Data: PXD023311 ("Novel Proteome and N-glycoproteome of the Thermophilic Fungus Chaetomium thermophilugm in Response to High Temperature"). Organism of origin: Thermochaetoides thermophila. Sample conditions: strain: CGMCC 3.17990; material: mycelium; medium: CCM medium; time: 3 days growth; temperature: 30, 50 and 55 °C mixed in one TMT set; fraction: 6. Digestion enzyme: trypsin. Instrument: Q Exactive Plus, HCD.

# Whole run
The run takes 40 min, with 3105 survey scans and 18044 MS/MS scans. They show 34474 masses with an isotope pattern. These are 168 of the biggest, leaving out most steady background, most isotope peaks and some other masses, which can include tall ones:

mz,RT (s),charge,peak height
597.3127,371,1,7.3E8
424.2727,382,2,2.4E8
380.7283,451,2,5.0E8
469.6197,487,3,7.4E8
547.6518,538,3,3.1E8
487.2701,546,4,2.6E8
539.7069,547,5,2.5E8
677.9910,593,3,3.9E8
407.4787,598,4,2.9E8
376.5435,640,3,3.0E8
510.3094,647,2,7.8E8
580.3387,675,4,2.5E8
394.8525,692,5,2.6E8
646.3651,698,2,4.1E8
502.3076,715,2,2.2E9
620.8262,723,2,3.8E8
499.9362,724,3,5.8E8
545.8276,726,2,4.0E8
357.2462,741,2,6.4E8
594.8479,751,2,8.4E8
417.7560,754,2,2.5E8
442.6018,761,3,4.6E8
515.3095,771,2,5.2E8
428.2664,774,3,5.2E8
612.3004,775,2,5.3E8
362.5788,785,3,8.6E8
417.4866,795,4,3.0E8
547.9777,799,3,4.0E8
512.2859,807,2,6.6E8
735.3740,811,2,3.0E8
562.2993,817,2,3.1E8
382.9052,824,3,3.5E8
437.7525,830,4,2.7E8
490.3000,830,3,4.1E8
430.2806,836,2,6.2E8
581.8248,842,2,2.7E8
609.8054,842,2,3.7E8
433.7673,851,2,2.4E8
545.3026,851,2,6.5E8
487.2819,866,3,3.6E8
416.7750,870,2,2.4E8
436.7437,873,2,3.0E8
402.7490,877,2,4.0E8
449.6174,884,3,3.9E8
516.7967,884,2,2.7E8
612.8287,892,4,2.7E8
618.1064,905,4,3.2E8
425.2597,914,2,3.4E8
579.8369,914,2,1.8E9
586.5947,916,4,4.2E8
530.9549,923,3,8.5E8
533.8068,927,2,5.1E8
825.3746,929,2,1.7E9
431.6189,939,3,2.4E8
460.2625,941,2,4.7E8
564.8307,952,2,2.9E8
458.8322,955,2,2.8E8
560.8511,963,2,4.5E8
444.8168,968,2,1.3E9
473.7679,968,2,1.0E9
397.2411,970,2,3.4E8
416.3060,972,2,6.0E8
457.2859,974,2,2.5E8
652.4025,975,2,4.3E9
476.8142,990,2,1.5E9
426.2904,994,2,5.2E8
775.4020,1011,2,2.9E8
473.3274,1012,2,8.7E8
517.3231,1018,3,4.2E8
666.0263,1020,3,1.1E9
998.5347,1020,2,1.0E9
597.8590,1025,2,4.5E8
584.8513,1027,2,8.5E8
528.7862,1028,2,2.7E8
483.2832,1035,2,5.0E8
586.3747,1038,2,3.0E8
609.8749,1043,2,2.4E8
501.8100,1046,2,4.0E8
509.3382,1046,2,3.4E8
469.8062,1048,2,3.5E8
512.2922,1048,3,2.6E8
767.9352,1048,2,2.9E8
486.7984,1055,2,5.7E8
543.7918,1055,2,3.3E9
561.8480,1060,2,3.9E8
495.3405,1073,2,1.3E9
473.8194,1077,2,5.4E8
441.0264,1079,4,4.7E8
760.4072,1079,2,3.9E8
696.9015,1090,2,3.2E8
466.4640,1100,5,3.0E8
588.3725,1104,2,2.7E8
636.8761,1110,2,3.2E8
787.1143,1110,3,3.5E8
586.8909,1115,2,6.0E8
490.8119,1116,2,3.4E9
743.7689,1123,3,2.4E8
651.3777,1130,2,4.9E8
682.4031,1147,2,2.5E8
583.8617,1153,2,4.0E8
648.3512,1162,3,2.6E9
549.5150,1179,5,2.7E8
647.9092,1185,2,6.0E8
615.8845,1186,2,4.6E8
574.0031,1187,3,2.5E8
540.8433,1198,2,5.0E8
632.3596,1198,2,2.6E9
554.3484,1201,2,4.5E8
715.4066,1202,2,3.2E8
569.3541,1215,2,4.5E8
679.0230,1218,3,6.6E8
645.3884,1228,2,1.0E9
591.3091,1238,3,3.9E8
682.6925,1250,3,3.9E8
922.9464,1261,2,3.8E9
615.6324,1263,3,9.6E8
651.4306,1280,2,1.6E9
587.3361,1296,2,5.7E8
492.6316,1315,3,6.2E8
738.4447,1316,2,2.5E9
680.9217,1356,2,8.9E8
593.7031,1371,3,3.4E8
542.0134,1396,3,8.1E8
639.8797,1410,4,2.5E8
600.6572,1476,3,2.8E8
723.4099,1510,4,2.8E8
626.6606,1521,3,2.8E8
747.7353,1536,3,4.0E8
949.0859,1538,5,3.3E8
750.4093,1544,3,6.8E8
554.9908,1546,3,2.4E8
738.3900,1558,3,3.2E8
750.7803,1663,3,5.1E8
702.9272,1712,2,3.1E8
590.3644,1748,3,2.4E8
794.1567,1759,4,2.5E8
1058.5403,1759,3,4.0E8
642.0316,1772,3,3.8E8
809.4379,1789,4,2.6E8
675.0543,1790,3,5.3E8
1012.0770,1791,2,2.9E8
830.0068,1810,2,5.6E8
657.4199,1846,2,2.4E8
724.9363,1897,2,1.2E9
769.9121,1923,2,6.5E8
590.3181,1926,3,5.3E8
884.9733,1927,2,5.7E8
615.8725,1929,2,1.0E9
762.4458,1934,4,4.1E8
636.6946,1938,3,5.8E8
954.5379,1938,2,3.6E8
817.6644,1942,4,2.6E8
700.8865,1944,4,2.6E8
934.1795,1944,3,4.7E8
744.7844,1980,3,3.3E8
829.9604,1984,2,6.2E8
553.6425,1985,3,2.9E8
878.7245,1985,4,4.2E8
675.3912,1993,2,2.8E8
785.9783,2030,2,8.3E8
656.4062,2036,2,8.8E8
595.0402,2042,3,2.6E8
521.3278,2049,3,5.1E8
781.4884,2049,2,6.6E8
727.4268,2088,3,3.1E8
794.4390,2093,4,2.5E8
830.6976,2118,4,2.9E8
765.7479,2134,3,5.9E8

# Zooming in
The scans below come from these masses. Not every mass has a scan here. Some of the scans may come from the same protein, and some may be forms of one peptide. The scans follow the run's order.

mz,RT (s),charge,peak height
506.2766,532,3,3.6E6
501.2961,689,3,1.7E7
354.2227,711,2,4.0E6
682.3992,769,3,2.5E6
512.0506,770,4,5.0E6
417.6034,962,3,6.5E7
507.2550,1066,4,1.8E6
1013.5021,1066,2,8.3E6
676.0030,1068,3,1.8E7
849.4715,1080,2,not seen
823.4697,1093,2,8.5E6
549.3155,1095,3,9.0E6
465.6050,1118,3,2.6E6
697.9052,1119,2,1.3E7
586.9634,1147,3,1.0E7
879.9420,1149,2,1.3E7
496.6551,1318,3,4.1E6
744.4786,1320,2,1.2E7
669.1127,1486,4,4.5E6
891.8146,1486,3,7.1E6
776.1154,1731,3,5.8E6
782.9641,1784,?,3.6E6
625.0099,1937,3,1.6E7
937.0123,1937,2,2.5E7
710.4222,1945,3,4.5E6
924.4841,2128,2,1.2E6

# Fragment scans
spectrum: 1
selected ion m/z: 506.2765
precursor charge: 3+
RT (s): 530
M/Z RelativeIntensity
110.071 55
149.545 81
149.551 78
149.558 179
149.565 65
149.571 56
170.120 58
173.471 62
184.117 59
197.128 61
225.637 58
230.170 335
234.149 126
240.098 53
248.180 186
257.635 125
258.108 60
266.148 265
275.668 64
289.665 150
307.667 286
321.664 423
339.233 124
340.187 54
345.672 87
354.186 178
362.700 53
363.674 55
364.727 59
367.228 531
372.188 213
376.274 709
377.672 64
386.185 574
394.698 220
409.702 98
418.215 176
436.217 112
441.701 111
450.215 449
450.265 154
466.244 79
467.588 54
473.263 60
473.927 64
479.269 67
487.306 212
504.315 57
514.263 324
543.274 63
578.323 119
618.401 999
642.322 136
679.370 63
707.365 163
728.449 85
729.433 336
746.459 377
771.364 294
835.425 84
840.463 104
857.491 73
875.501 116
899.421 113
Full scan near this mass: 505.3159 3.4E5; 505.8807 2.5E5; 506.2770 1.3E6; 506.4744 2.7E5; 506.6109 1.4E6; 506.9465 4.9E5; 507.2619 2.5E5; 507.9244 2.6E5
Fragment matches: 110.071 is H immonium | 184.117 is b1++ | 230.170 is tag ion | 240.098 is QE-H2O internal | 257.635 is b2++ | 258.108 is QE internal | 321.664 is b3++ | 339.233 is a1 | 364.727 is y4-H2O++ | 367.228 is b1 | 376.274 is y1 | 377.672 is b4-NH3++ | 386.185 is b4++ | 441.701 is b5-NH3++ | 450.215 is b5++ | 450.265 is b2-CH4SO | 487.306 is y2-H2O | 514.263 is b2 | 578.323 is b3-CH4SO | 618.401 is y3 | 642.322 is b3 | 707.365 is b4-CH4SO | 728.449 is y4-H2O | 729.433 is y4-NH3 | 746.459 is y4 | 771.364 is b4 | 835.425 is b5-CH4SO | 857.491 is y5-H2O | 875.501 is y5 | 899.421 is b5
Possible identities:
1. [TMT6plex]-HM[Oxidation]QEQLEK[TMT6plex] (99%)
From: Eukaryotic translation initiation factor 5B (CTHT_0029840, G0S8G9, Chaetomium thermophilum)

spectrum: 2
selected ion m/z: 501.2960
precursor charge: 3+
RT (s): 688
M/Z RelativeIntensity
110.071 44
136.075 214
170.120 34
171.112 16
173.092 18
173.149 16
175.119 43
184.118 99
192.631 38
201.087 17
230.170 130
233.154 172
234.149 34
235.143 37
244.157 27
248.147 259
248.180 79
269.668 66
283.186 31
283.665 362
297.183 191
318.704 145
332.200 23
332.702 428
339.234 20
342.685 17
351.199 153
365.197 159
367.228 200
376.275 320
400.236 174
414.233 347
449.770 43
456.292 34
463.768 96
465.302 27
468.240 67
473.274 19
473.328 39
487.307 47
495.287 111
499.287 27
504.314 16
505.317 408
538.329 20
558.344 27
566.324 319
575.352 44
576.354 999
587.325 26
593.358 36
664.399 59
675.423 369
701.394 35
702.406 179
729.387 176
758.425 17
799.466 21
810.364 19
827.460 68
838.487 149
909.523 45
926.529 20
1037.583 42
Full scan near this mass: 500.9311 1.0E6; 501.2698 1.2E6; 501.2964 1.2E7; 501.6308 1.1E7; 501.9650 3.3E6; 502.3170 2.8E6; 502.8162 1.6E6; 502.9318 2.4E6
Fragment matches: -
Possible identities: no reliable match

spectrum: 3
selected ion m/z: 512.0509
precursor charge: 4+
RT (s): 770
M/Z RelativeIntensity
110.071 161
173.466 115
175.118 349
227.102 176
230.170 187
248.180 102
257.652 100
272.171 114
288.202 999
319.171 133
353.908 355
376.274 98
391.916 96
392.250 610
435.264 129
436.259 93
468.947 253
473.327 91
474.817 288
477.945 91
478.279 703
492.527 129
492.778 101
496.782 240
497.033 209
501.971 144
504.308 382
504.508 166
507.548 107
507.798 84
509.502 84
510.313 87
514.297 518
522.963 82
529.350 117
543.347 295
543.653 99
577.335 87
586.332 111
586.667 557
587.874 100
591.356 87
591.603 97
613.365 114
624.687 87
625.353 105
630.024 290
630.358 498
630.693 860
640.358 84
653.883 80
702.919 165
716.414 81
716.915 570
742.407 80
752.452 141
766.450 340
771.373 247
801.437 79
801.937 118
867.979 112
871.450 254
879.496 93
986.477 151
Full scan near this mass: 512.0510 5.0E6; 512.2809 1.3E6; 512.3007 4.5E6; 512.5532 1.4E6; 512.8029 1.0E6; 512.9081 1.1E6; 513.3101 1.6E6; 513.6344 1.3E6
Fragment matches: 175.118 is y1 | 227.102 is PE internal | 230.170 is tag ion | 257.652 is y4++ | 288.202 is y2 | 353.908 is b3+++ | 392.250 is b4+++ | 435.264 is b5+++ | 478.279 is b6+++ | 507.548 is precursor-H2O++++ | 507.798 is precursor-NH3++++ | 514.297 is y4 | 543.653 is b8+++ | 586.667 is b9+++ | 587.874 is b4++ | 613.365 is y5 | 716.915 is b6++ | 742.407 is y6 | 766.450 is b7++ | 871.450 is y7 | 879.496 is b9++ | 986.477 is y8
Possible identities:
1. [TMT6plex]-K[TMT6plex]K[TMT6plex]DDEEVPEIR (99%)
From: Eukaryotic translation initiation factor 5B (CTHT_0029840, G0S8G9, Chaetomium thermophilum)

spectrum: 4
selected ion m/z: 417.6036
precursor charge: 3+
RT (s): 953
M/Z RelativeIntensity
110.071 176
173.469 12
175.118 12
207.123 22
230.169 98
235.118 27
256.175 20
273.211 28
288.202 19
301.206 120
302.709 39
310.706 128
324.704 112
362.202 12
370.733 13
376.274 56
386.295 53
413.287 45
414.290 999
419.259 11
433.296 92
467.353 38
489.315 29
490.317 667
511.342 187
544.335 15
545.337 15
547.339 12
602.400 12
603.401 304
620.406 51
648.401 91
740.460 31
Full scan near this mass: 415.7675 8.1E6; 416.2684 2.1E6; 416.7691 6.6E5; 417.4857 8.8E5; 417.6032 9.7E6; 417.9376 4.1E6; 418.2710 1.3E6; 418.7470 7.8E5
Fragment matches: 110.071 is H immonium | 207.123 is PH-CO internal | 230.169 is tag ion | 235.118 is PH internal | 273.211 is a1 | 301.206 is b1 | 324.704 is b4++ | 370.733 is y5++ | 376.274 is y1 | 386.295 is a2 | 414.290 is b2 | 419.259 is y6++ | 433.296 is y2 | 490.317 is y3 | 511.342 is b3 | 603.401 is y4 | 620.406 is a4 | 648.401 is b4 | 740.460 is y5
Possible identities:
1. [TMT6plex]-ALPHLGGK[TMT6plex] (99%)
From: Delta(24(24(1)))-sterol reductase (CTHT_0066940, G0SGN2, Chaetomium thermophilum)

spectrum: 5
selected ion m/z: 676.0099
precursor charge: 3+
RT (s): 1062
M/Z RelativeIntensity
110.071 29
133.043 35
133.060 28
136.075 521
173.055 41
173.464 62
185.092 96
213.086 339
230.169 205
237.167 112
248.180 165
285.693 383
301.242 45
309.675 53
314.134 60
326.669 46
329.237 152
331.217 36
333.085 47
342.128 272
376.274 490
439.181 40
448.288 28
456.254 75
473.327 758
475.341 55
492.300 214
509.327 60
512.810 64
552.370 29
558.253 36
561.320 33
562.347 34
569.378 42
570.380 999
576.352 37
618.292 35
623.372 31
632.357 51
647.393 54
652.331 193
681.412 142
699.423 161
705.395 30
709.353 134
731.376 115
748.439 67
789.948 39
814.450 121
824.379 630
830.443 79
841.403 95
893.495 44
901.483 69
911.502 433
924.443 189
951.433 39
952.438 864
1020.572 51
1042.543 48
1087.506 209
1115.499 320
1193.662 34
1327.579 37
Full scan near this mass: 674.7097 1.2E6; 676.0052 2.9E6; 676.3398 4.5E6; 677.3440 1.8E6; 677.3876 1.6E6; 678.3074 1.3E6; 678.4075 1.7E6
Fragment matches: 133.043 is C(cam) immonium | 136.075 is Y immonium | 173.055 is GD internal | 185.092 is PD-CO internal | 213.086 is PD internal | 230.169 is tag ion | 237.167 is y2++ | 285.693 is y3++ | 301.242 is a1 | 329.237 is b1 | 333.085 is C[Carbamidomethyl]GD internal | 342.128 is PDE internal | 376.274 is y1 | 439.181 is PDEP internal | 456.254 is y6++ | 473.327 is y2 | 492.300 is b2 | 552.370 is y3-H2O | 570.380 is y3 | 652.331 is b3 | 681.412 is y4-H2O | 699.423 is y4 | 709.353 is b4 | 814.450 is y5 | 824.379 is b5 | 893.495 is y6-H2O | 911.502 is y6 | 924.443 is a6 | 952.438 is b6 | 1087.506 is a7 | 1115.499 is b7 | 1327.579 is b9
Possible identities:
1. [TMT6plex]-VYC[Carbamidomethyl]GDQYPDEPPK[TMT6plex] (90%)
From: Ubiquitin conjugating enzyme-like protein (CTHT_0041730, G0SAC0, Chaetomium thermophilum)

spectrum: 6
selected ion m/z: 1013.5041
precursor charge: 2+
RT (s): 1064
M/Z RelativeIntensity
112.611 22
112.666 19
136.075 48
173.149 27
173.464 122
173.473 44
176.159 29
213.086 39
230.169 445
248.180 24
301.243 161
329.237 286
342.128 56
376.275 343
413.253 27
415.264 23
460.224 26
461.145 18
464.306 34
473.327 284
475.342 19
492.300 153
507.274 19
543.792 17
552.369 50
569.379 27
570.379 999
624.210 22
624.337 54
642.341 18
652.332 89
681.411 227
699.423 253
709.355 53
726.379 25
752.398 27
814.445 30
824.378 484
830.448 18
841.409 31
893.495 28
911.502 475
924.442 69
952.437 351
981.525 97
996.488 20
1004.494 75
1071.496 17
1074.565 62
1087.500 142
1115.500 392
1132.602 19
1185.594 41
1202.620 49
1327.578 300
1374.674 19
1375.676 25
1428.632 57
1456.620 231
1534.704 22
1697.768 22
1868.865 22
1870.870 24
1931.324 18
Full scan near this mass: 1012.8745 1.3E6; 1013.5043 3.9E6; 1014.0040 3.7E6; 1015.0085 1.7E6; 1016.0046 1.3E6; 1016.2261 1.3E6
The same neutral mass as scan 5, at another charge and at about the same time. The peaks in common include that scan's b7, b9, y1, y2, y3, y4, y5 and y6.
Fragment matches: 136.075 is Y immonium | 213.086 is PD internal | 230.169 is tag ion | 301.243 is a1 | 329.237 is b1 | 342.128 is PDE internal | 376.275 is y1 | 461.145 is C[Carbamidomethyl]GDQ internal | 464.306 is a2 | 473.327 is y2 | 492.300 is b2 | 552.369 is y3-H2O | 570.379 is y3 | 624.337 is a3 | 652.332 is b3 | 681.411 is y4-H2O | 699.423 is y4 | 709.355 is b4 | 814.445 is y5 | 824.378 is b5 | 893.495 is y6-H2O | 911.502 is y6 | 924.442 is a6 | 952.437 is b6 | 1004.494 is precursor-H2O++ | 1074.565 is y7 | 1087.500 is a7 | 1115.500 is b7 | 1185.594 is y8-NH3 | 1202.620 is y8 | 1327.578 is b9 | 1374.674 is y10 | 1375.676 is y10 M+1 | 1428.632 is a10 | 1456.620 is b10 | 1534.704 is y11 | 1697.768 is y12
Possible identities:
1. [TMT6plex]-VYC[Carbamidomethyl]GDQYPDEPPK[TMT6plex] (99%)
From: Ubiquitin conjugating enzyme-like protein (CTHT_0041730, G0SAC0, Chaetomium thermophilum)

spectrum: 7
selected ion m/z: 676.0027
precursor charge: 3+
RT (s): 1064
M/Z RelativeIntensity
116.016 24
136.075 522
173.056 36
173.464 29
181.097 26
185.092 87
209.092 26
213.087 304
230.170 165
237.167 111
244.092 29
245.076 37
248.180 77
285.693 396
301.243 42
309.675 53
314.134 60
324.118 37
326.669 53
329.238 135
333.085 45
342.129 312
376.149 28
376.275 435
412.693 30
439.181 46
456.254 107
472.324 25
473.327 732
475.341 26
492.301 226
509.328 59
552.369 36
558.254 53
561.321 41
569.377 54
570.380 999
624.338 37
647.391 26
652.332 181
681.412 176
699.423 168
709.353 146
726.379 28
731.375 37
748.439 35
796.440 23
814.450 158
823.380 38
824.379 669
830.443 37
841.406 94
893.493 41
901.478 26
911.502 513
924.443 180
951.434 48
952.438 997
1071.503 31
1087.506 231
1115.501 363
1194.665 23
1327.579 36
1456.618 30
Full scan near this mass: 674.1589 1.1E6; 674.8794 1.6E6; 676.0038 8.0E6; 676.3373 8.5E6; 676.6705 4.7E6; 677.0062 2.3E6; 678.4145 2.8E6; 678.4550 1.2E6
Same neutral mass as scan 6, in a different charge state and at about the same time. The peaks in common include scan 6's b9, b10, y1, y2, y3, y4, y5 and y6.
Fragment matches: 136.075 is Y immonium | 173.056 is GD internal | 185.092 is PD-CO internal | 213.087 is PD internal | 230.170 is tag ion | 237.167 is y2++ | 244.092 is DQ internal | 245.076 is DE internal | 285.693 is y3++ | 301.243 is a1 | 324.118 is PDE-H2O internal | 329.238 is b1 | 333.085 is C[Carbamidomethyl]GD internal | 342.129 is PDE internal | 376.149 is YPD internal | 376.275 is y1 | 439.181 is PDEP internal | 456.254 is y6++ | 473.327 is y2 | 492.301 is b2 | 552.369 is y3-H2O | 570.380 is y3 | 624.338 is a3 | 652.332 is b3 | 681.412 is y4-H2O | 699.423 is y4 | 709.353 is b4 | 796.440 is y5-H2O | 814.450 is y5 | 824.379 is b5 | 893.493 is y6-H2O | 911.502 is y6 | 924.443 is a6 | 952.438 is b6 | 1087.506 is a7 | 1115.501 is b7 | 1327.579 is b9 | 1456.618 is b10
Possible identities:
1. [TMT6plex]-VYC[Carbamidomethyl]GDQYPDEPPK[TMT6plex] (99%)
From: Ubiquitin conjugating enzyme-like protein (CTHT_0041730, G0SAC0, Chaetomium thermophilum)

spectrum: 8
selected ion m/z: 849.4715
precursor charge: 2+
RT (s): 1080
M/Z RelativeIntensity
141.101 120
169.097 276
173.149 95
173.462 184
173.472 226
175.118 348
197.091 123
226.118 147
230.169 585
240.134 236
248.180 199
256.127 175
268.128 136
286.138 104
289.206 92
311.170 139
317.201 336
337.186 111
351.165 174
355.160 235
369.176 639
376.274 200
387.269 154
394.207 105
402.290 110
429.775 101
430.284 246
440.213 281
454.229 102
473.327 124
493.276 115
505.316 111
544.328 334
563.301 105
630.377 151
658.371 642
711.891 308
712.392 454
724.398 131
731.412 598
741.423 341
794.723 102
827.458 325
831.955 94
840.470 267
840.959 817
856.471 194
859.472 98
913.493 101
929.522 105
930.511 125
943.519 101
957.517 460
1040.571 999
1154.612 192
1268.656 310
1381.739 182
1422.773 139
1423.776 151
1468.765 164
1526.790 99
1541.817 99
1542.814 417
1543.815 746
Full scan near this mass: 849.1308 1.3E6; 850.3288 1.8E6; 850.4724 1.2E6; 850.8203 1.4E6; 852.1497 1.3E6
Fragment matches: 175.118 is y1 | 230.169 is tag ion | 289.206 is a1 | 317.201 is b1 | 355.160 is PQE internal | 387.269 is y3 | 402.290 is a2 | 430.284 is b2 | 454.229 is PQEV internal | 544.328 is b3 | 630.377 is a4 | 658.371 is b4 | 724.398 is y6-NH3 | 741.423 is y6 | 840.470 is precursor-H2O++ | 840.959 is precursor-NH3++ | 856.471 is b6 | 929.522 is a7 | 943.519 is y8 | 957.517 is b7 | 1040.571 is y9 | 1154.612 is y10 | 1268.656 is y11 | 1381.739 is y12
Possible identities:
1. [TMT6plex]-SLNNPTTPQEVLR (99%)
From: ABC transporter domain-containing protein (CTHT_0010880, G0S0Q6, Chaetomium thermophilum)

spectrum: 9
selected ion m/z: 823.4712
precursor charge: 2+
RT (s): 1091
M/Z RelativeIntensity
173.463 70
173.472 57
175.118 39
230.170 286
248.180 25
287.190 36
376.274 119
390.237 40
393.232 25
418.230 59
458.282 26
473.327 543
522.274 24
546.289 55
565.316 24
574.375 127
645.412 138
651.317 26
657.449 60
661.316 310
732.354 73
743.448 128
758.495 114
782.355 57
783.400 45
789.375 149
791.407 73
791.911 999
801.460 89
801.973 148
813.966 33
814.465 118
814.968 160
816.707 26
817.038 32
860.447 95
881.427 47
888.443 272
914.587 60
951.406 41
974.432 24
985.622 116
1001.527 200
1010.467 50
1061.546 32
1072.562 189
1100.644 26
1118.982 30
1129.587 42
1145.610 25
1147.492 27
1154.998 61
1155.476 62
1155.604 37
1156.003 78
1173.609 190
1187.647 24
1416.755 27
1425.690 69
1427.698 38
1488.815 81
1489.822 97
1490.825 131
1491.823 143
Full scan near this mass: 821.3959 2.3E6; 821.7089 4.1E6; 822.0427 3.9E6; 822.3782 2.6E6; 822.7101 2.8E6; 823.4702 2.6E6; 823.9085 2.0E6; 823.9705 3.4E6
Fragment matches: 230.170 is tag ion | 287.190 is b1 | 376.274 is y1 | 390.237 is a2 | 418.230 is b2 | 473.327 is y2 | 546.289 is b3 | 574.375 is y3 | 645.412 is y4 | 661.316 is b4 | 732.354 is b5 | 758.495 is y5 | 789.375 is b6 | 814.465 is precursor-H2O++ | 814.968 is precursor-H2O++ M+1 | 860.447 is a7 | 888.443 is b7 | 914.587 is y7 | 985.622 is y8 | 1001.527 is b8 | 1072.562 is b9 | 1100.644 is y9 | 1145.610 is a10 | 1155.604 is b10-H2O | 1173.609 is b10
Possible identities:
1. [TMT6plex]-GMQDAGVIATPK[TMT6plex] (99%)
From: Beta-glucosidase cel3A (CTHT_0046670, G0S9P9, Chaetomium thermophilum)

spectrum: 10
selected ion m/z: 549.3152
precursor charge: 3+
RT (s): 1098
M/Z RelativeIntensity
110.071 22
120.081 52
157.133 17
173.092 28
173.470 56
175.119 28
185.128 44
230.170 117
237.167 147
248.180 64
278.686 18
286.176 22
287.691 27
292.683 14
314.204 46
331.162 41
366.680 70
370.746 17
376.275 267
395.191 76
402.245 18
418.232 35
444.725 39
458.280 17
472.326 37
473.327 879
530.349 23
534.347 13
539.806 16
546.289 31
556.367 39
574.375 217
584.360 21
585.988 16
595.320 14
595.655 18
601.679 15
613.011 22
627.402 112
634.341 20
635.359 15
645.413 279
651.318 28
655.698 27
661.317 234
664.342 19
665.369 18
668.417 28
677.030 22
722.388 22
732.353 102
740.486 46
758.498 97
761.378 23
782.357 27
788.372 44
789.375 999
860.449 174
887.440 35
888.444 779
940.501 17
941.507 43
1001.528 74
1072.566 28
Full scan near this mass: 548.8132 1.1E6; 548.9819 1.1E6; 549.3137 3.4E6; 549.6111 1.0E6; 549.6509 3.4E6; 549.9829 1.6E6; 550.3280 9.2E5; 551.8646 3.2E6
Same neutral mass as scan 9, in a different charge state and at about the same time. The peaks in common include scan 9's b7, b8, b9, y1, y2, y3, y4 and y5.
Fragment matches: 157.133 is IA-CO internal | 173.092 is AT internal | 185.128 is IA internal | 230.170 is tag ion | 237.167 is y2++ | 278.686 is y3-H2O++ | 286.176 is IAT internal | 287.691 is y3++ | 314.204 is y4-H2O++ | 370.746 is y5-H2O++ | 376.275 is y1 | 418.232 is b2 | 473.327 is y2 | 546.289 is b3 | 556.367 is y3-H2O | 574.375 is y3 | 627.402 is y4-H2O | 645.413 is y4 | 661.317 is b4 | 732.353 is b5 | 740.486 is y5-H2O | 758.498 is y5 | 761.378 is a6 | 789.375 is b6 | 860.449 is a7 | 888.444 is b7 | 1001.528 is b8 | 1072.566 is b9
Possible identities:
1. [TMT6plex]-GMQDAGVIATPK[TMT6plex] (99%)
From: Beta-glucosidase cel3A (CTHT_0046670, G0S9P9, Chaetomium thermophilum)

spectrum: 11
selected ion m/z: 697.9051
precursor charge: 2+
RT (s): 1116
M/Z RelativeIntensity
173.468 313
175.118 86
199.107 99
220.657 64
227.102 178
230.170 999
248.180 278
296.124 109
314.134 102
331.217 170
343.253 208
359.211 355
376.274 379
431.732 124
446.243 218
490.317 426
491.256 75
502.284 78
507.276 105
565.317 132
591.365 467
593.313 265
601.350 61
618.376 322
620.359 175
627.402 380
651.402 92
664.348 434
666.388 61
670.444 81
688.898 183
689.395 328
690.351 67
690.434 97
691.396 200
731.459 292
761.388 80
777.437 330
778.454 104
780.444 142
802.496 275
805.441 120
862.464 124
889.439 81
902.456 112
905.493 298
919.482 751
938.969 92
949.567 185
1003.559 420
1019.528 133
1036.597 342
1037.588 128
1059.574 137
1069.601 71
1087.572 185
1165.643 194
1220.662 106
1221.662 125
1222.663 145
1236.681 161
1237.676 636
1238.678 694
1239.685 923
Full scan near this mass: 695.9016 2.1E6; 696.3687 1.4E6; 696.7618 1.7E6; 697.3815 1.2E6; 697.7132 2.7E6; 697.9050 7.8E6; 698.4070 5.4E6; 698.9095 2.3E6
Fragment matches: 230.170 is tag ion | 331.217 is a1 | 359.211 is b1 | 376.274 is y1 | 446.243 is b2 | 490.317 is y2 | 565.317 is a3 | 593.313 is b3 | 601.350 is y3-NH3 | 618.376 is y3 | 664.348 is b4 | 688.898 is precursor-H2O++ | 689.395 is precursor-NH3++ | 731.459 is y4 | 777.437 is b5 | 802.496 is y5 | 905.493 is b6 | 949.567 is y6 | 1019.528 is b7 | 1036.597 is y7
Possible identities:
1. [TMT6plex]-ESFALQNK[TMT6plex] (99%)
From: Eukaryotic translation initiation factor 5B (CTHT_0029840, G0S8G9, Chaetomium thermophilum)
Likely also present: [TMT6plex]-YNLANGGPAPESVTNK[TMT6plex] [z=3] - 507.276 is b2 | 591.365 is y3 | 620.359 is b3 | 690.434 is y4 | 691.396 is b4 | 805.441 is b5 | 862.464 is b6 | 919.482 is b7 | 1003.559 is y7 | 1087.572 is b9

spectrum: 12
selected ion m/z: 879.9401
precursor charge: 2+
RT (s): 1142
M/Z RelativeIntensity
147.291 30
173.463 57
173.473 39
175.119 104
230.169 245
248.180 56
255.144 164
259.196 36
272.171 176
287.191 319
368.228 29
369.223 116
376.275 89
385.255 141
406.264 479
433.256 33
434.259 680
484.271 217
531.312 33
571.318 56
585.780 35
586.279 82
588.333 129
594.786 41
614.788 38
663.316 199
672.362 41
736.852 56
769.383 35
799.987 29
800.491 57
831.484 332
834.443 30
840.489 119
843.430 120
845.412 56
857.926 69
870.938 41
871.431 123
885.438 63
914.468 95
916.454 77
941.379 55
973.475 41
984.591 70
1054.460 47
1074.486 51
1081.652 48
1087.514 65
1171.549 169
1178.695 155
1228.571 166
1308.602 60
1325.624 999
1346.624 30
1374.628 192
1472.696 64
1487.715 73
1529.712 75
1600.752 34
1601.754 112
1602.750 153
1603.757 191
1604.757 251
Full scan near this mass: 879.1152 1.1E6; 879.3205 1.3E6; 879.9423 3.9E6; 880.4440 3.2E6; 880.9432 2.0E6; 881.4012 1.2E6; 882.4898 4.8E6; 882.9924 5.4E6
Fragment matches: 175.119 is y1 | 230.169 is tag ion | 255.144 is y2-NH3 | 259.196 is a1 | 272.171 is y2 | 287.191 is b1 | 368.228 is y3-NH3 | 385.255 is y3 | 406.264 is a2 | 434.259 is b2 | 531.312 is b3 | 571.318 is y5 | 586.279 is y11++ | 588.333 is b4 | 614.788 is y12++ | 663.316 is y13++ | 672.362 is y6 | 736.852 is y14++ | 769.383 is y7-NH3 | 843.430 is y8 | 845.412 is b6 | 870.938 is precursor-H2O++ | 871.431 is precursor-NH3++ | 914.468 is y9 | 916.454 is b7 | 973.475 is b8 | 1087.514 is b9 | 1171.549 is y11 | 1228.571 is y12 | 1308.602 is y13-NH3 | 1325.624 is y13 | 1346.624 is a12 | 1374.628 is b12 | 1472.696 is y14 | 1487.715 is b13
Possible identities:
1. [TMT6plex]-GFPGPC[Carbamidomethyl]AGNTGEIPR (99%)
From: Beta-glucosidase cel3A (CTHT_0046670, G0S9P9, Chaetomium thermophilum)

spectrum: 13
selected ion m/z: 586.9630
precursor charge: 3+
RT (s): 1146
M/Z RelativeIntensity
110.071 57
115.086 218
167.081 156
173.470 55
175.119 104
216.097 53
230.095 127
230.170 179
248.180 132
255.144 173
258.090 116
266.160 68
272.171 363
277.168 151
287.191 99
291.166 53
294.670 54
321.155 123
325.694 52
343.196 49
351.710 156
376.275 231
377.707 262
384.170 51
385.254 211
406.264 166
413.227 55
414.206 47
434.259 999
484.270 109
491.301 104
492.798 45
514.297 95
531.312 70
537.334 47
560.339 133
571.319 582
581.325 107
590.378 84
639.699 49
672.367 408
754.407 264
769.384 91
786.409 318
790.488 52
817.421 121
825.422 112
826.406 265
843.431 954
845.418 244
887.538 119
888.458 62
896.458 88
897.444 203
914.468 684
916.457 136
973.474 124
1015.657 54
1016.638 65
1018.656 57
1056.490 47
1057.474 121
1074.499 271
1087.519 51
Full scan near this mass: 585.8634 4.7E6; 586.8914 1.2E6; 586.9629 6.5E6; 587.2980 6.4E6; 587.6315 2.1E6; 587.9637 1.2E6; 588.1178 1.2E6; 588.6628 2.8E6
The same neutral mass as scan 12, in a different charge state and at about the same time. Recurring here: scan 12's b9, y1, y2, y3, y5, y6, y8 and y9.
Fragment matches: 175.119 is y1 | 216.097 is NT internal | 230.095 is PC[Carbamidomethyl]-CO internal | 230.170 is tag ion | 255.144 is y2-NH3 | 258.090 is PC[Carbamidomethyl] internal | 272.171 is y2 | 287.191 is b1 | 385.254 is y3 | 406.264 is a2 | 434.259 is b2 | 514.297 is y4 | 531.312 is b3 | 571.319 is y5 | 672.367 is y6 | 769.384 is y7-NH3 | 786.409 is y7 | 817.421 is a6 | 825.422 is y8-H2O | 826.406 is y8-NH3 | 843.431 is y8 | 845.418 is b6 | 888.458 is a7 | 896.458 is y9-H2O | 897.444 is y9-NH3 | 914.468 is y9 | 916.457 is b7 | 973.474 is b8 | 1056.490 is y10-H2O | 1057.474 is y10-NH3 | 1074.499 is y10 | 1087.519 is b9
Possible identities:
1. [TMT6plex]-GFPGPC[Carbamidomethyl]AGNTGEIPR (99%)
From: Beta-glucosidase cel3A (CTHT_0046670, G0S9P9, Chaetomium thermophilum)

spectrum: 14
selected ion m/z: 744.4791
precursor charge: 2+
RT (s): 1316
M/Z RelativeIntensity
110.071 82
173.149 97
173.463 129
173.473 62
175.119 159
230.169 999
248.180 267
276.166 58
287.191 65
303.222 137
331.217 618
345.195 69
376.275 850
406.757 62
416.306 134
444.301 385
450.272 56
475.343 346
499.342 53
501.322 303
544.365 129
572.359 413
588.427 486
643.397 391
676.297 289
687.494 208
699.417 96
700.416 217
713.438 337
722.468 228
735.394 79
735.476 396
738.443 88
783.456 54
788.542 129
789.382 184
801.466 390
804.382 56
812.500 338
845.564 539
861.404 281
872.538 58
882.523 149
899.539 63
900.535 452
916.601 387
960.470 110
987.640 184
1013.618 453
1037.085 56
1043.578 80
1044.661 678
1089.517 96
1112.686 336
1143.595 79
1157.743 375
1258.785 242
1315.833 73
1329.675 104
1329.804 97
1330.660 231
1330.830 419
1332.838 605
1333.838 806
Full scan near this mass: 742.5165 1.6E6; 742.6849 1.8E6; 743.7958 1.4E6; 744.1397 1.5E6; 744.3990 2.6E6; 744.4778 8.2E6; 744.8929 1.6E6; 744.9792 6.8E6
Fragment matches: 230.169 is tag ion | 303.222 is a1 | 331.217 is b1 | 376.275 is y1 | 416.306 is a2 | 444.301 is b2 | 475.343 is y2 | 501.322 is b3 | 544.365 is a4 | 572.359 is b4 | 588.427 is y3 | 643.397 is b5 | 687.494 is y4 | 700.416 is b6 | 735.476 is precursor-H2O++ | 783.456 is b7-H2O | 788.542 is y5 | 801.466 is b7 | 845.564 is y6 | 872.538 is a8 | 882.523 is b8-H2O | 900.535 is b8 | 916.601 is y7 | 987.640 is y8 | 1013.618 is b9 | 1044.661 is y9 | 1112.686 is b10 | 1157.743 is y10
Possible identities:
1. [TMT6plex]-TIGAAGTVLVK[TMT6plex] (99%)
From: Beta-glucosidase cel3A (CTHT_0046670, G0S9P9, Chaetomium thermophilum)
Likely also present: [TMT6plex]-VVAVDVSSGVEVGGEQSVER [z=3] - 175.119 is y1 | 499.342 is b3 | 713.438 is b5 | 804.382 is y7 | 861.404 is y8 | 899.539 is b7 | 960.470 is y9 | 1089.517 is y10

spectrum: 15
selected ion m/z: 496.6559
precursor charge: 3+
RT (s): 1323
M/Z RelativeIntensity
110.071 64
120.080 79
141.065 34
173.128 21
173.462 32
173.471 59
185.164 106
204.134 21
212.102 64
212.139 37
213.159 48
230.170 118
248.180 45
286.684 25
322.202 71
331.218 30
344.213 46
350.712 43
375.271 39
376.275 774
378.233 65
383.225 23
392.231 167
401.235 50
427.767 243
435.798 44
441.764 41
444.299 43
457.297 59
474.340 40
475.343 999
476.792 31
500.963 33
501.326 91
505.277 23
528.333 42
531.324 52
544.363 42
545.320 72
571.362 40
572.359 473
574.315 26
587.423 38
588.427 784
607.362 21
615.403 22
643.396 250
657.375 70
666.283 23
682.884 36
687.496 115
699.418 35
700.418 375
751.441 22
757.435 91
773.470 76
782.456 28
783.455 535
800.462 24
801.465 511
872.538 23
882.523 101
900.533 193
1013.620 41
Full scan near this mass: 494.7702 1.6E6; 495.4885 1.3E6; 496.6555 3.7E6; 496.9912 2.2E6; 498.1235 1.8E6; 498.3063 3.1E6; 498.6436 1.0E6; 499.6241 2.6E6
The same neutral mass as scan 14, in a different charge state and at about the same time. The peaks in common include that scan's b6, b7, b8, b9, y1, y2, y3 and y4.
Fragment matches: 185.164 is VL-CO internal | 213.159 is VL internal | 230.170 is tag ion | 331.218 is b1 | 376.275 is y1 | 444.299 is b2 | 475.343 is y2 | 501.326 is b3 | 544.363 is a4 | 572.359 is b4 | 588.427 is y3 | 615.403 is a5 | 643.396 is b5 | 687.496 is y4 | 700.418 is b6 | 773.470 is a7 | 783.455 is b7-H2O | 801.465 is b7 | 872.538 is a8 | 882.523 is b8-H2O | 900.533 is b8 | 1013.620 is b9
Possible identities:
1. [TMT6plex]-TIGAAGTVLVK[TMT6plex] (99%)
From: Beta-glucosidase cel3A (CTHT_0046670, G0S9P9, Chaetomium thermophilum)

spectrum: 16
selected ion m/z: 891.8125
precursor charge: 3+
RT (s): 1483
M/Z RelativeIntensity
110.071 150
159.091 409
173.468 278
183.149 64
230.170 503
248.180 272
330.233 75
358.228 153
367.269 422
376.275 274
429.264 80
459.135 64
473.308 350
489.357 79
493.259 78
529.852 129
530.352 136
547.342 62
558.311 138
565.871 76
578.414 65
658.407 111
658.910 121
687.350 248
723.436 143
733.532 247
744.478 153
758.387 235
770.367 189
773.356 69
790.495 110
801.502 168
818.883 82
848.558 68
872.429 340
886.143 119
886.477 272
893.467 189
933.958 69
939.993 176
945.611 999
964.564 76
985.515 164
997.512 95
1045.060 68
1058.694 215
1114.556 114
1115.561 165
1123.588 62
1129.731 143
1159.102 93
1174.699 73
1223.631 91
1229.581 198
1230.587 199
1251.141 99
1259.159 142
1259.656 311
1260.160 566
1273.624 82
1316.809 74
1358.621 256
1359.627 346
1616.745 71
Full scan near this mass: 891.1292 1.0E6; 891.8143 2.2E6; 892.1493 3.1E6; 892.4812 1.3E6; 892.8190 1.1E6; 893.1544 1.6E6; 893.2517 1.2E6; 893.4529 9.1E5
Fragment matches: 159.091 is W immonium | 230.170 is tag ion | 330.233 is a1 | 358.228 is b1 | 367.269 is y2++ | 376.275 is y1 | 429.264 is b2 | 473.308 is y4++ | 529.852 is y5++ | 530.352 is y5++ M+1 | 558.311 is b3 | 658.407 is y7++ | 658.910 is y7++ M+1 | 687.350 is b4 | 733.532 is y2 | 758.387 is b5 | 848.558 is y3 | 872.429 is b6 | 886.143 is precursor-NH3+++ | 886.477 is precursor-NH3+++ M+1 | 945.611 is y4 | 985.515 is b7 | 1058.694 is y5 | 1114.556 is b8 | 1129.731 is y6 | 1229.581 is b9 | 1230.587 is b9 M+1 | 1358.621 is b10 | 1359.627 is b10 M+1
Possible identities:
1. [TMT6plex]-QAEEANLEDEWALPDK[TMT6plex]K[TMT6plex] (99%)
From: Eukaryotic translation initiation factor 5B (CTHT_0029840, G0S8G9, Chaetomium thermophilum)

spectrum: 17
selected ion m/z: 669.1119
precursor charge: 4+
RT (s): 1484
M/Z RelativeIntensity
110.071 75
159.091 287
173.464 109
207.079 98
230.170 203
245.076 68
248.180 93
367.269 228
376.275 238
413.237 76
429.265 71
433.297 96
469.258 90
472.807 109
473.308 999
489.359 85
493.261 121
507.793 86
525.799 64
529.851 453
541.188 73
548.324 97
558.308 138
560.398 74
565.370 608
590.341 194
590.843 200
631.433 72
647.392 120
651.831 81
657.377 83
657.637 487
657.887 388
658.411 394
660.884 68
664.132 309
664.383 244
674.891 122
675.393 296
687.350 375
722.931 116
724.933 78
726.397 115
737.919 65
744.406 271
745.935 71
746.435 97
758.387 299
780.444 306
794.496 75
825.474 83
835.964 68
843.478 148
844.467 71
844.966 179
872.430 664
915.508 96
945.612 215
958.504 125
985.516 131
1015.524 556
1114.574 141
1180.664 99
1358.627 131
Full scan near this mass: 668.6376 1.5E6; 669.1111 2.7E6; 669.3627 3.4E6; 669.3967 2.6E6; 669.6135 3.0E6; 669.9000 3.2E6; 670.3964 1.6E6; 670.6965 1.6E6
The same neutral mass as scan 16, at another charge and at about the same time. The peaks in common include that scan's b7, b10, y1, y2++, y4, y4++, y5++ and y7++.
Fragment matches: 159.091 is W immonium | 230.170 is tag ion | 245.076 is ED internal | 367.269 is y2++ | 376.275 is y1 | 429.265 is b2 | 473.308 is y4++ | 529.851 is y5++ | 558.308 is b3 | 565.370 is y6++ | 658.411 is y7++ | 687.350 is b4 | 722.931 is y8++ | 758.387 is b5 | 780.444 is y9++ | 835.964 is y10-H2O++ | 844.966 is y10++ | 872.430 is b6 | 945.612 is y4 | 985.516 is b7 | 1358.627 is b10
Possible identities:
1. [TMT6plex]-QAEEANLEDEWALPDK[TMT6plex]K[TMT6plex] (99%)
From: Eukaryotic translation initiation factor 5B (CTHT_0029840, G0S8G9, Chaetomium thermophilum)
Likely also present: [TMT6plex]-VAISGSGNVAQYAALK[TMT6plex] [z=3] - 489.359 is y2 | 560.398 is y3 | 631.433 is y4 | 794.496 is y5 | 915.508 is b8

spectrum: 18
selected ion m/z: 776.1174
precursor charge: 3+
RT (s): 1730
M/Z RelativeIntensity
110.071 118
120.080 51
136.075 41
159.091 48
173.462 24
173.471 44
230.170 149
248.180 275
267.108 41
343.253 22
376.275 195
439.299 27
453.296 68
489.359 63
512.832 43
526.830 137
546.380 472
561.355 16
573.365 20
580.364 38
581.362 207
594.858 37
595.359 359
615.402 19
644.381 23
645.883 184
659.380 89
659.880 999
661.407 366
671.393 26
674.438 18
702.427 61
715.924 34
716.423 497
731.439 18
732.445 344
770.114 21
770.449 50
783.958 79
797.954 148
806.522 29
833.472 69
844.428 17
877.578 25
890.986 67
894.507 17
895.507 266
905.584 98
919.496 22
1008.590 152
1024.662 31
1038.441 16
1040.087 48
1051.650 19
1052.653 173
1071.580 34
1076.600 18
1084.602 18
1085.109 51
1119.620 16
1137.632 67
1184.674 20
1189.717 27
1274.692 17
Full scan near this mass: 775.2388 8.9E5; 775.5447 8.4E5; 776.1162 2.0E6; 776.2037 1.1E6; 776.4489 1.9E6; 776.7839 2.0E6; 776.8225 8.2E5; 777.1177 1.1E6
Fragment matches: -
Possible identities: not identified

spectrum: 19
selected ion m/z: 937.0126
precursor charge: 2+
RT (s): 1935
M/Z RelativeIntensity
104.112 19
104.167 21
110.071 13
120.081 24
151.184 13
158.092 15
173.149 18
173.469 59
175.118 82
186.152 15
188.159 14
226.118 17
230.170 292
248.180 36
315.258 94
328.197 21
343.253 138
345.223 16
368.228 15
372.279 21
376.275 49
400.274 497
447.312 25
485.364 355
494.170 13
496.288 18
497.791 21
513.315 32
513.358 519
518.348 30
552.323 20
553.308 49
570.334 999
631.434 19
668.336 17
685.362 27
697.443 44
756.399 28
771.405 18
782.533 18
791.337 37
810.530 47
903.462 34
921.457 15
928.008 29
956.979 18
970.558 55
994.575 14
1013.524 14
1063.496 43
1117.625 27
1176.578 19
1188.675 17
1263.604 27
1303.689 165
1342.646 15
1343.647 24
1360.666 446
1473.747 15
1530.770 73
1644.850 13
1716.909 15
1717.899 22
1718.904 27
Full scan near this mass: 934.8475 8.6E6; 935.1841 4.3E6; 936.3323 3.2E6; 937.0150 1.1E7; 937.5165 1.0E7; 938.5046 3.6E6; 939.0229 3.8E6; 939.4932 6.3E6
Fragment matches: 120.081 is F immonium | 158.092 is y1-NH3 | 175.118 is y1 | 226.118 is GPA internal | 230.170 is tag ion | 315.258 is a1 | 328.197 is y3-NH3 | 343.253 is b1 | 345.223 is y3 | 372.279 is a2 | 400.274 is b2 | 485.364 is a3 | 494.170 is C[Carbamidomethyl]FAD internal | 496.288 is y5-NH3 | 513.315 is y5 | 513.358 is b3 | 553.308 is y6-NH3 | 570.334 is y6 | 668.336 is y7-NH3 | 685.362 is y7 | 697.443 is b5 | 756.399 is y8 | 782.533 is a6 | 810.530 is b6 | 903.462 is y9 | 928.008 is precursor-H2O++ | 970.558 is b7 | 1063.496 is y10 | 1117.625 is b8 | 1176.578 is y11 | 1263.604 is y12 | 1303.689 is b10 | 1342.646 is y13-H2O | 1343.647 is y13-NH3 | 1360.666 is y13 | 1473.747 is y14 | 1530.770 is y15
Possible identities:
1. [TMT6plex]-LGIPSLC[Carbamidomethyl]FADGPAGIR (99%)
From: Beta-glucosidase cel3A (CTHT_0046670, G0S9P9, Chaetomium thermophilum)

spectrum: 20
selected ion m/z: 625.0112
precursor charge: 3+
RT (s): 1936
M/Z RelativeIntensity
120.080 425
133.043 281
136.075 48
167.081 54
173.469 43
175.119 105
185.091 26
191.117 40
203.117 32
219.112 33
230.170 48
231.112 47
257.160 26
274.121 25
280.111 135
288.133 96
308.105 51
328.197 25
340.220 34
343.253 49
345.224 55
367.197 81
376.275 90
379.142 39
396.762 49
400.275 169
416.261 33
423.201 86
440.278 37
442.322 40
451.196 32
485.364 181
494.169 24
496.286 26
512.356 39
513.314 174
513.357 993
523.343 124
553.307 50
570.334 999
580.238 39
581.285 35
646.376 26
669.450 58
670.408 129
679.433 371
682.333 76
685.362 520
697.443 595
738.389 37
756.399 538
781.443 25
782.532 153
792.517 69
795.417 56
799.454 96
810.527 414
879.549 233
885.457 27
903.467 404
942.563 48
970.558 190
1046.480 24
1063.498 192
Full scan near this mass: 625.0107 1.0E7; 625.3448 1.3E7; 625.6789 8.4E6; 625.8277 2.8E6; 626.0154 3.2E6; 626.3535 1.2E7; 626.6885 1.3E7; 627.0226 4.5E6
Same neutral mass as scan 19, in a different charge state and at about the same time. Recurring here: scan 19's y1, y3, y5, y6, y7, y8, y9 and y10.
Fragment matches: 120.080 is F immonium | 133.043 is C(cam) immonium | 167.081 is PS-H2O internal | 175.119 is y1 | 185.091 is PS internal | 191.117 is FA-CO internal | 219.112 is FA internal | 230.170 is tag ion | 257.160 is y5++ | 274.121 is LC[Carbamidomethyl] internal | 280.111 is C[Carbamidomethyl]F-CO internal | 308.105 is C[Carbamidomethyl]F internal | 328.197 is y3-NH3 | 343.253 is b1 | 345.224 is y3 | 379.142 is C[Carbamidomethyl]FA internal | 400.275 is b2 | 416.261 is y4 | 485.364 is a3 | 494.169 is C[Carbamidomethyl]FAD internal | 496.286 is y5-NH3 | 513.314 is y5 | 513.357 is b3 | 553.307 is y6-NH3 | 570.334 is y6 | 669.450 is a5 | 679.433 is b5-H2O | 685.362 is y7 | 697.443 is b5 | 738.389 is y8-H2O | 756.399 is y8 | 782.532 is a6 | 792.517 is b6-H2O | 810.527 is b6 | 885.457 is y9-H2O | 903.467 is y9 | 942.563 is a7 | 970.558 is b7 | 1046.480 is y10-NH3 | 1063.498 is y10
Possible identities:
1. [TMT6plex]-LGIPSLC[Carbamidomethyl]FADGPAGIR (99%)
From: Beta-glucosidase cel3A (CTHT_0046670, G0S9P9, Chaetomium thermophilum)

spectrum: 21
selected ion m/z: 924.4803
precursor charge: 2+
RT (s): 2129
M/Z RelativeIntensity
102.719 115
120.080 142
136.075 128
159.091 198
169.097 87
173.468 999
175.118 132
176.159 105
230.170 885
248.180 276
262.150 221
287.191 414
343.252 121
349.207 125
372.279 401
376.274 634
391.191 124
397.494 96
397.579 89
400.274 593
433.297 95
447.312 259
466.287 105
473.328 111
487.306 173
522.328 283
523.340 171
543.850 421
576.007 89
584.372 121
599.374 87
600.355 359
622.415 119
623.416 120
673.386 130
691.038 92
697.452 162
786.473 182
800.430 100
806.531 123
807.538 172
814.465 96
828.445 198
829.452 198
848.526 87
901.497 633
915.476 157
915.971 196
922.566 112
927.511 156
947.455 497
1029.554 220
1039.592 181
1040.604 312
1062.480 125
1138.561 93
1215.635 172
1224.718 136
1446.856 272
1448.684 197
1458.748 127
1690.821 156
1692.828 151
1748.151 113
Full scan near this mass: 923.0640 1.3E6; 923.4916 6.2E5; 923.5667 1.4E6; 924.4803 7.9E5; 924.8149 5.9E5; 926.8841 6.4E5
Fragment matches: 159.091 is W immonium | 175.118 is y1 | 230.170 is tag ion | 262.150 is y2 | 287.191 is b1 | 372.279 is a2 | 391.191 is y3 | 400.274 is b2 | 487.306 is b3 | 673.386 is b4 | 786.473 is b5 | 901.497 is b6 | 915.476 is precursor-H2O++ | 915.971 is precursor-NH3++ | 947.455 is y7 | 1029.554 is b7 | 1062.480 is y8 | 1215.635 is b8 | 1448.684 is y11
Possible identities:
1. [TMT6plex]-GLSWLDQWLEESR (99%)
From: CENP-V/GFA domain-containing protein (CTHT_0070350, G0SHK6, Chaetomium thermophilum)

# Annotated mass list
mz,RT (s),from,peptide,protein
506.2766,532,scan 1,[TMT6plex]-HM[Oxidation]QEQLEK[TMT6plex],CTHT_0029840
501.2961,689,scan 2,unknown,-
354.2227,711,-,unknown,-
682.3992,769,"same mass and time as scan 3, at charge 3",[TMT6plex]-K[TMT6plex]K[TMT6plex]DDEEVPEIR,CTHT_0029840
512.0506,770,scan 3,[TMT6plex]-K[TMT6plex]K[TMT6plex]DDEEVPEIR,CTHT_0029840
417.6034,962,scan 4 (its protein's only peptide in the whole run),[TMT6plex]-ALPHLGGK[TMT6plex],Delta(24(24(1)))-sterol reductase (G0SGN2) (rests on one peptide)
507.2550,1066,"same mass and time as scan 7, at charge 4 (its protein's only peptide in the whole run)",[TMT6plex]-VYC[Carbamidomethyl]GDQYPDEPPK[TMT6plex],Ubiquitin conjugating enzyme-like protein (G0SAC0) (rests on one peptide)
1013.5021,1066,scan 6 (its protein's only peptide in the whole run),[TMT6plex]-VYC[Carbamidomethyl]GDQYPDEPPK[TMT6plex],Ubiquitin conjugating enzyme-like protein (G0SAC0) (rests on one peptide)
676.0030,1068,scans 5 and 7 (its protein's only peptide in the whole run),[TMT6plex]-VYC[Carbamidomethyl]GDQYPDEPPK[TMT6plex],Ubiquitin conjugating enzyme-like protein (G0SAC0) (rests on one peptide)
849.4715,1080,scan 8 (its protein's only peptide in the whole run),[TMT6plex]-SLNNPTTPQEVLR,ABC transporter domain-containing protein (G0S0Q6) (rests on one peptide)
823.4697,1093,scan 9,[TMT6plex]-GMQDAGVIATPK[TMT6plex],Beta-glucosidase cel3A (G0S9P9)
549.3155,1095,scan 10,[TMT6plex]-GMQDAGVIATPK[TMT6plex],Beta-glucosidase cel3A (G0S9P9)
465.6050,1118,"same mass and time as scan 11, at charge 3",[TMT6plex]-ESFALQNK[TMT6plex],CTHT_0029840
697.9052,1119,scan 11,[TMT6plex]-ESFALQNK[TMT6plex],CTHT_0029840
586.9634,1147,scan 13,[TMT6plex]-GFPGPC[Carbamidomethyl]AGNTGEIPR,Beta-glucosidase cel3A (G0S9P9)
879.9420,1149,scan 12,[TMT6plex]-GFPGPC[Carbamidomethyl]AGNTGEIPR,Beta-glucosidase cel3A (G0S9P9)
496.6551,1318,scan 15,[TMT6plex]-TIGAAGTVLVK[TMT6plex],Beta-glucosidase cel3A (G0S9P9)
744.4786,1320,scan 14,[TMT6plex]-TIGAAGTVLVK[TMT6plex],Beta-glucosidase cel3A (G0S9P9)
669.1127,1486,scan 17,[TMT6plex]-QAEEANLEDEWALPDK[TMT6plex]K[TMT6plex],CTHT_0029840
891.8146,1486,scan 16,[TMT6plex]-QAEEANLEDEWALPDK[TMT6plex]K[TMT6plex],CTHT_0029840
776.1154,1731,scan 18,unknown,-
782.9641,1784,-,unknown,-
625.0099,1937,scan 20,[TMT6plex]-LGIPSLC[Carbamidomethyl]FADGPAGIR,Beta-glucosidase cel3A (G0S9P9)
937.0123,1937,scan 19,[TMT6plex]-LGIPSLC[Carbamidomethyl]FADGPAGIR,Beta-glucosidase cel3A (G0S9P9)
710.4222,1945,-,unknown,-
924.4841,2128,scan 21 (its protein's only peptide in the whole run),[TMT6plex]-GLSWLDQWLEESR,CENP-V/GFA domain-containing protein (G0SHK6) (rests on one peptide)

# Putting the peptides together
- Scans 1, 3, 11, 16 and 17: 4 peptides of Eukaryotic translation initiation factor 5B (CTHT_0029840, G0S8G9, Chaetomium thermophilum). These scans cover residues 95-111, 130-140, 666-673 and 964-971 of its 1116 residues.
- Scans 9, 10, 12, 13, 14, 15, 19 and 20: 4 peptides of Beta-glucosidase cel3A (CTHT_0046670, G0S9P9, Chaetomium thermophilum). These scans cover residues 121-151, 231-242 and 417-427 of its 827 residues.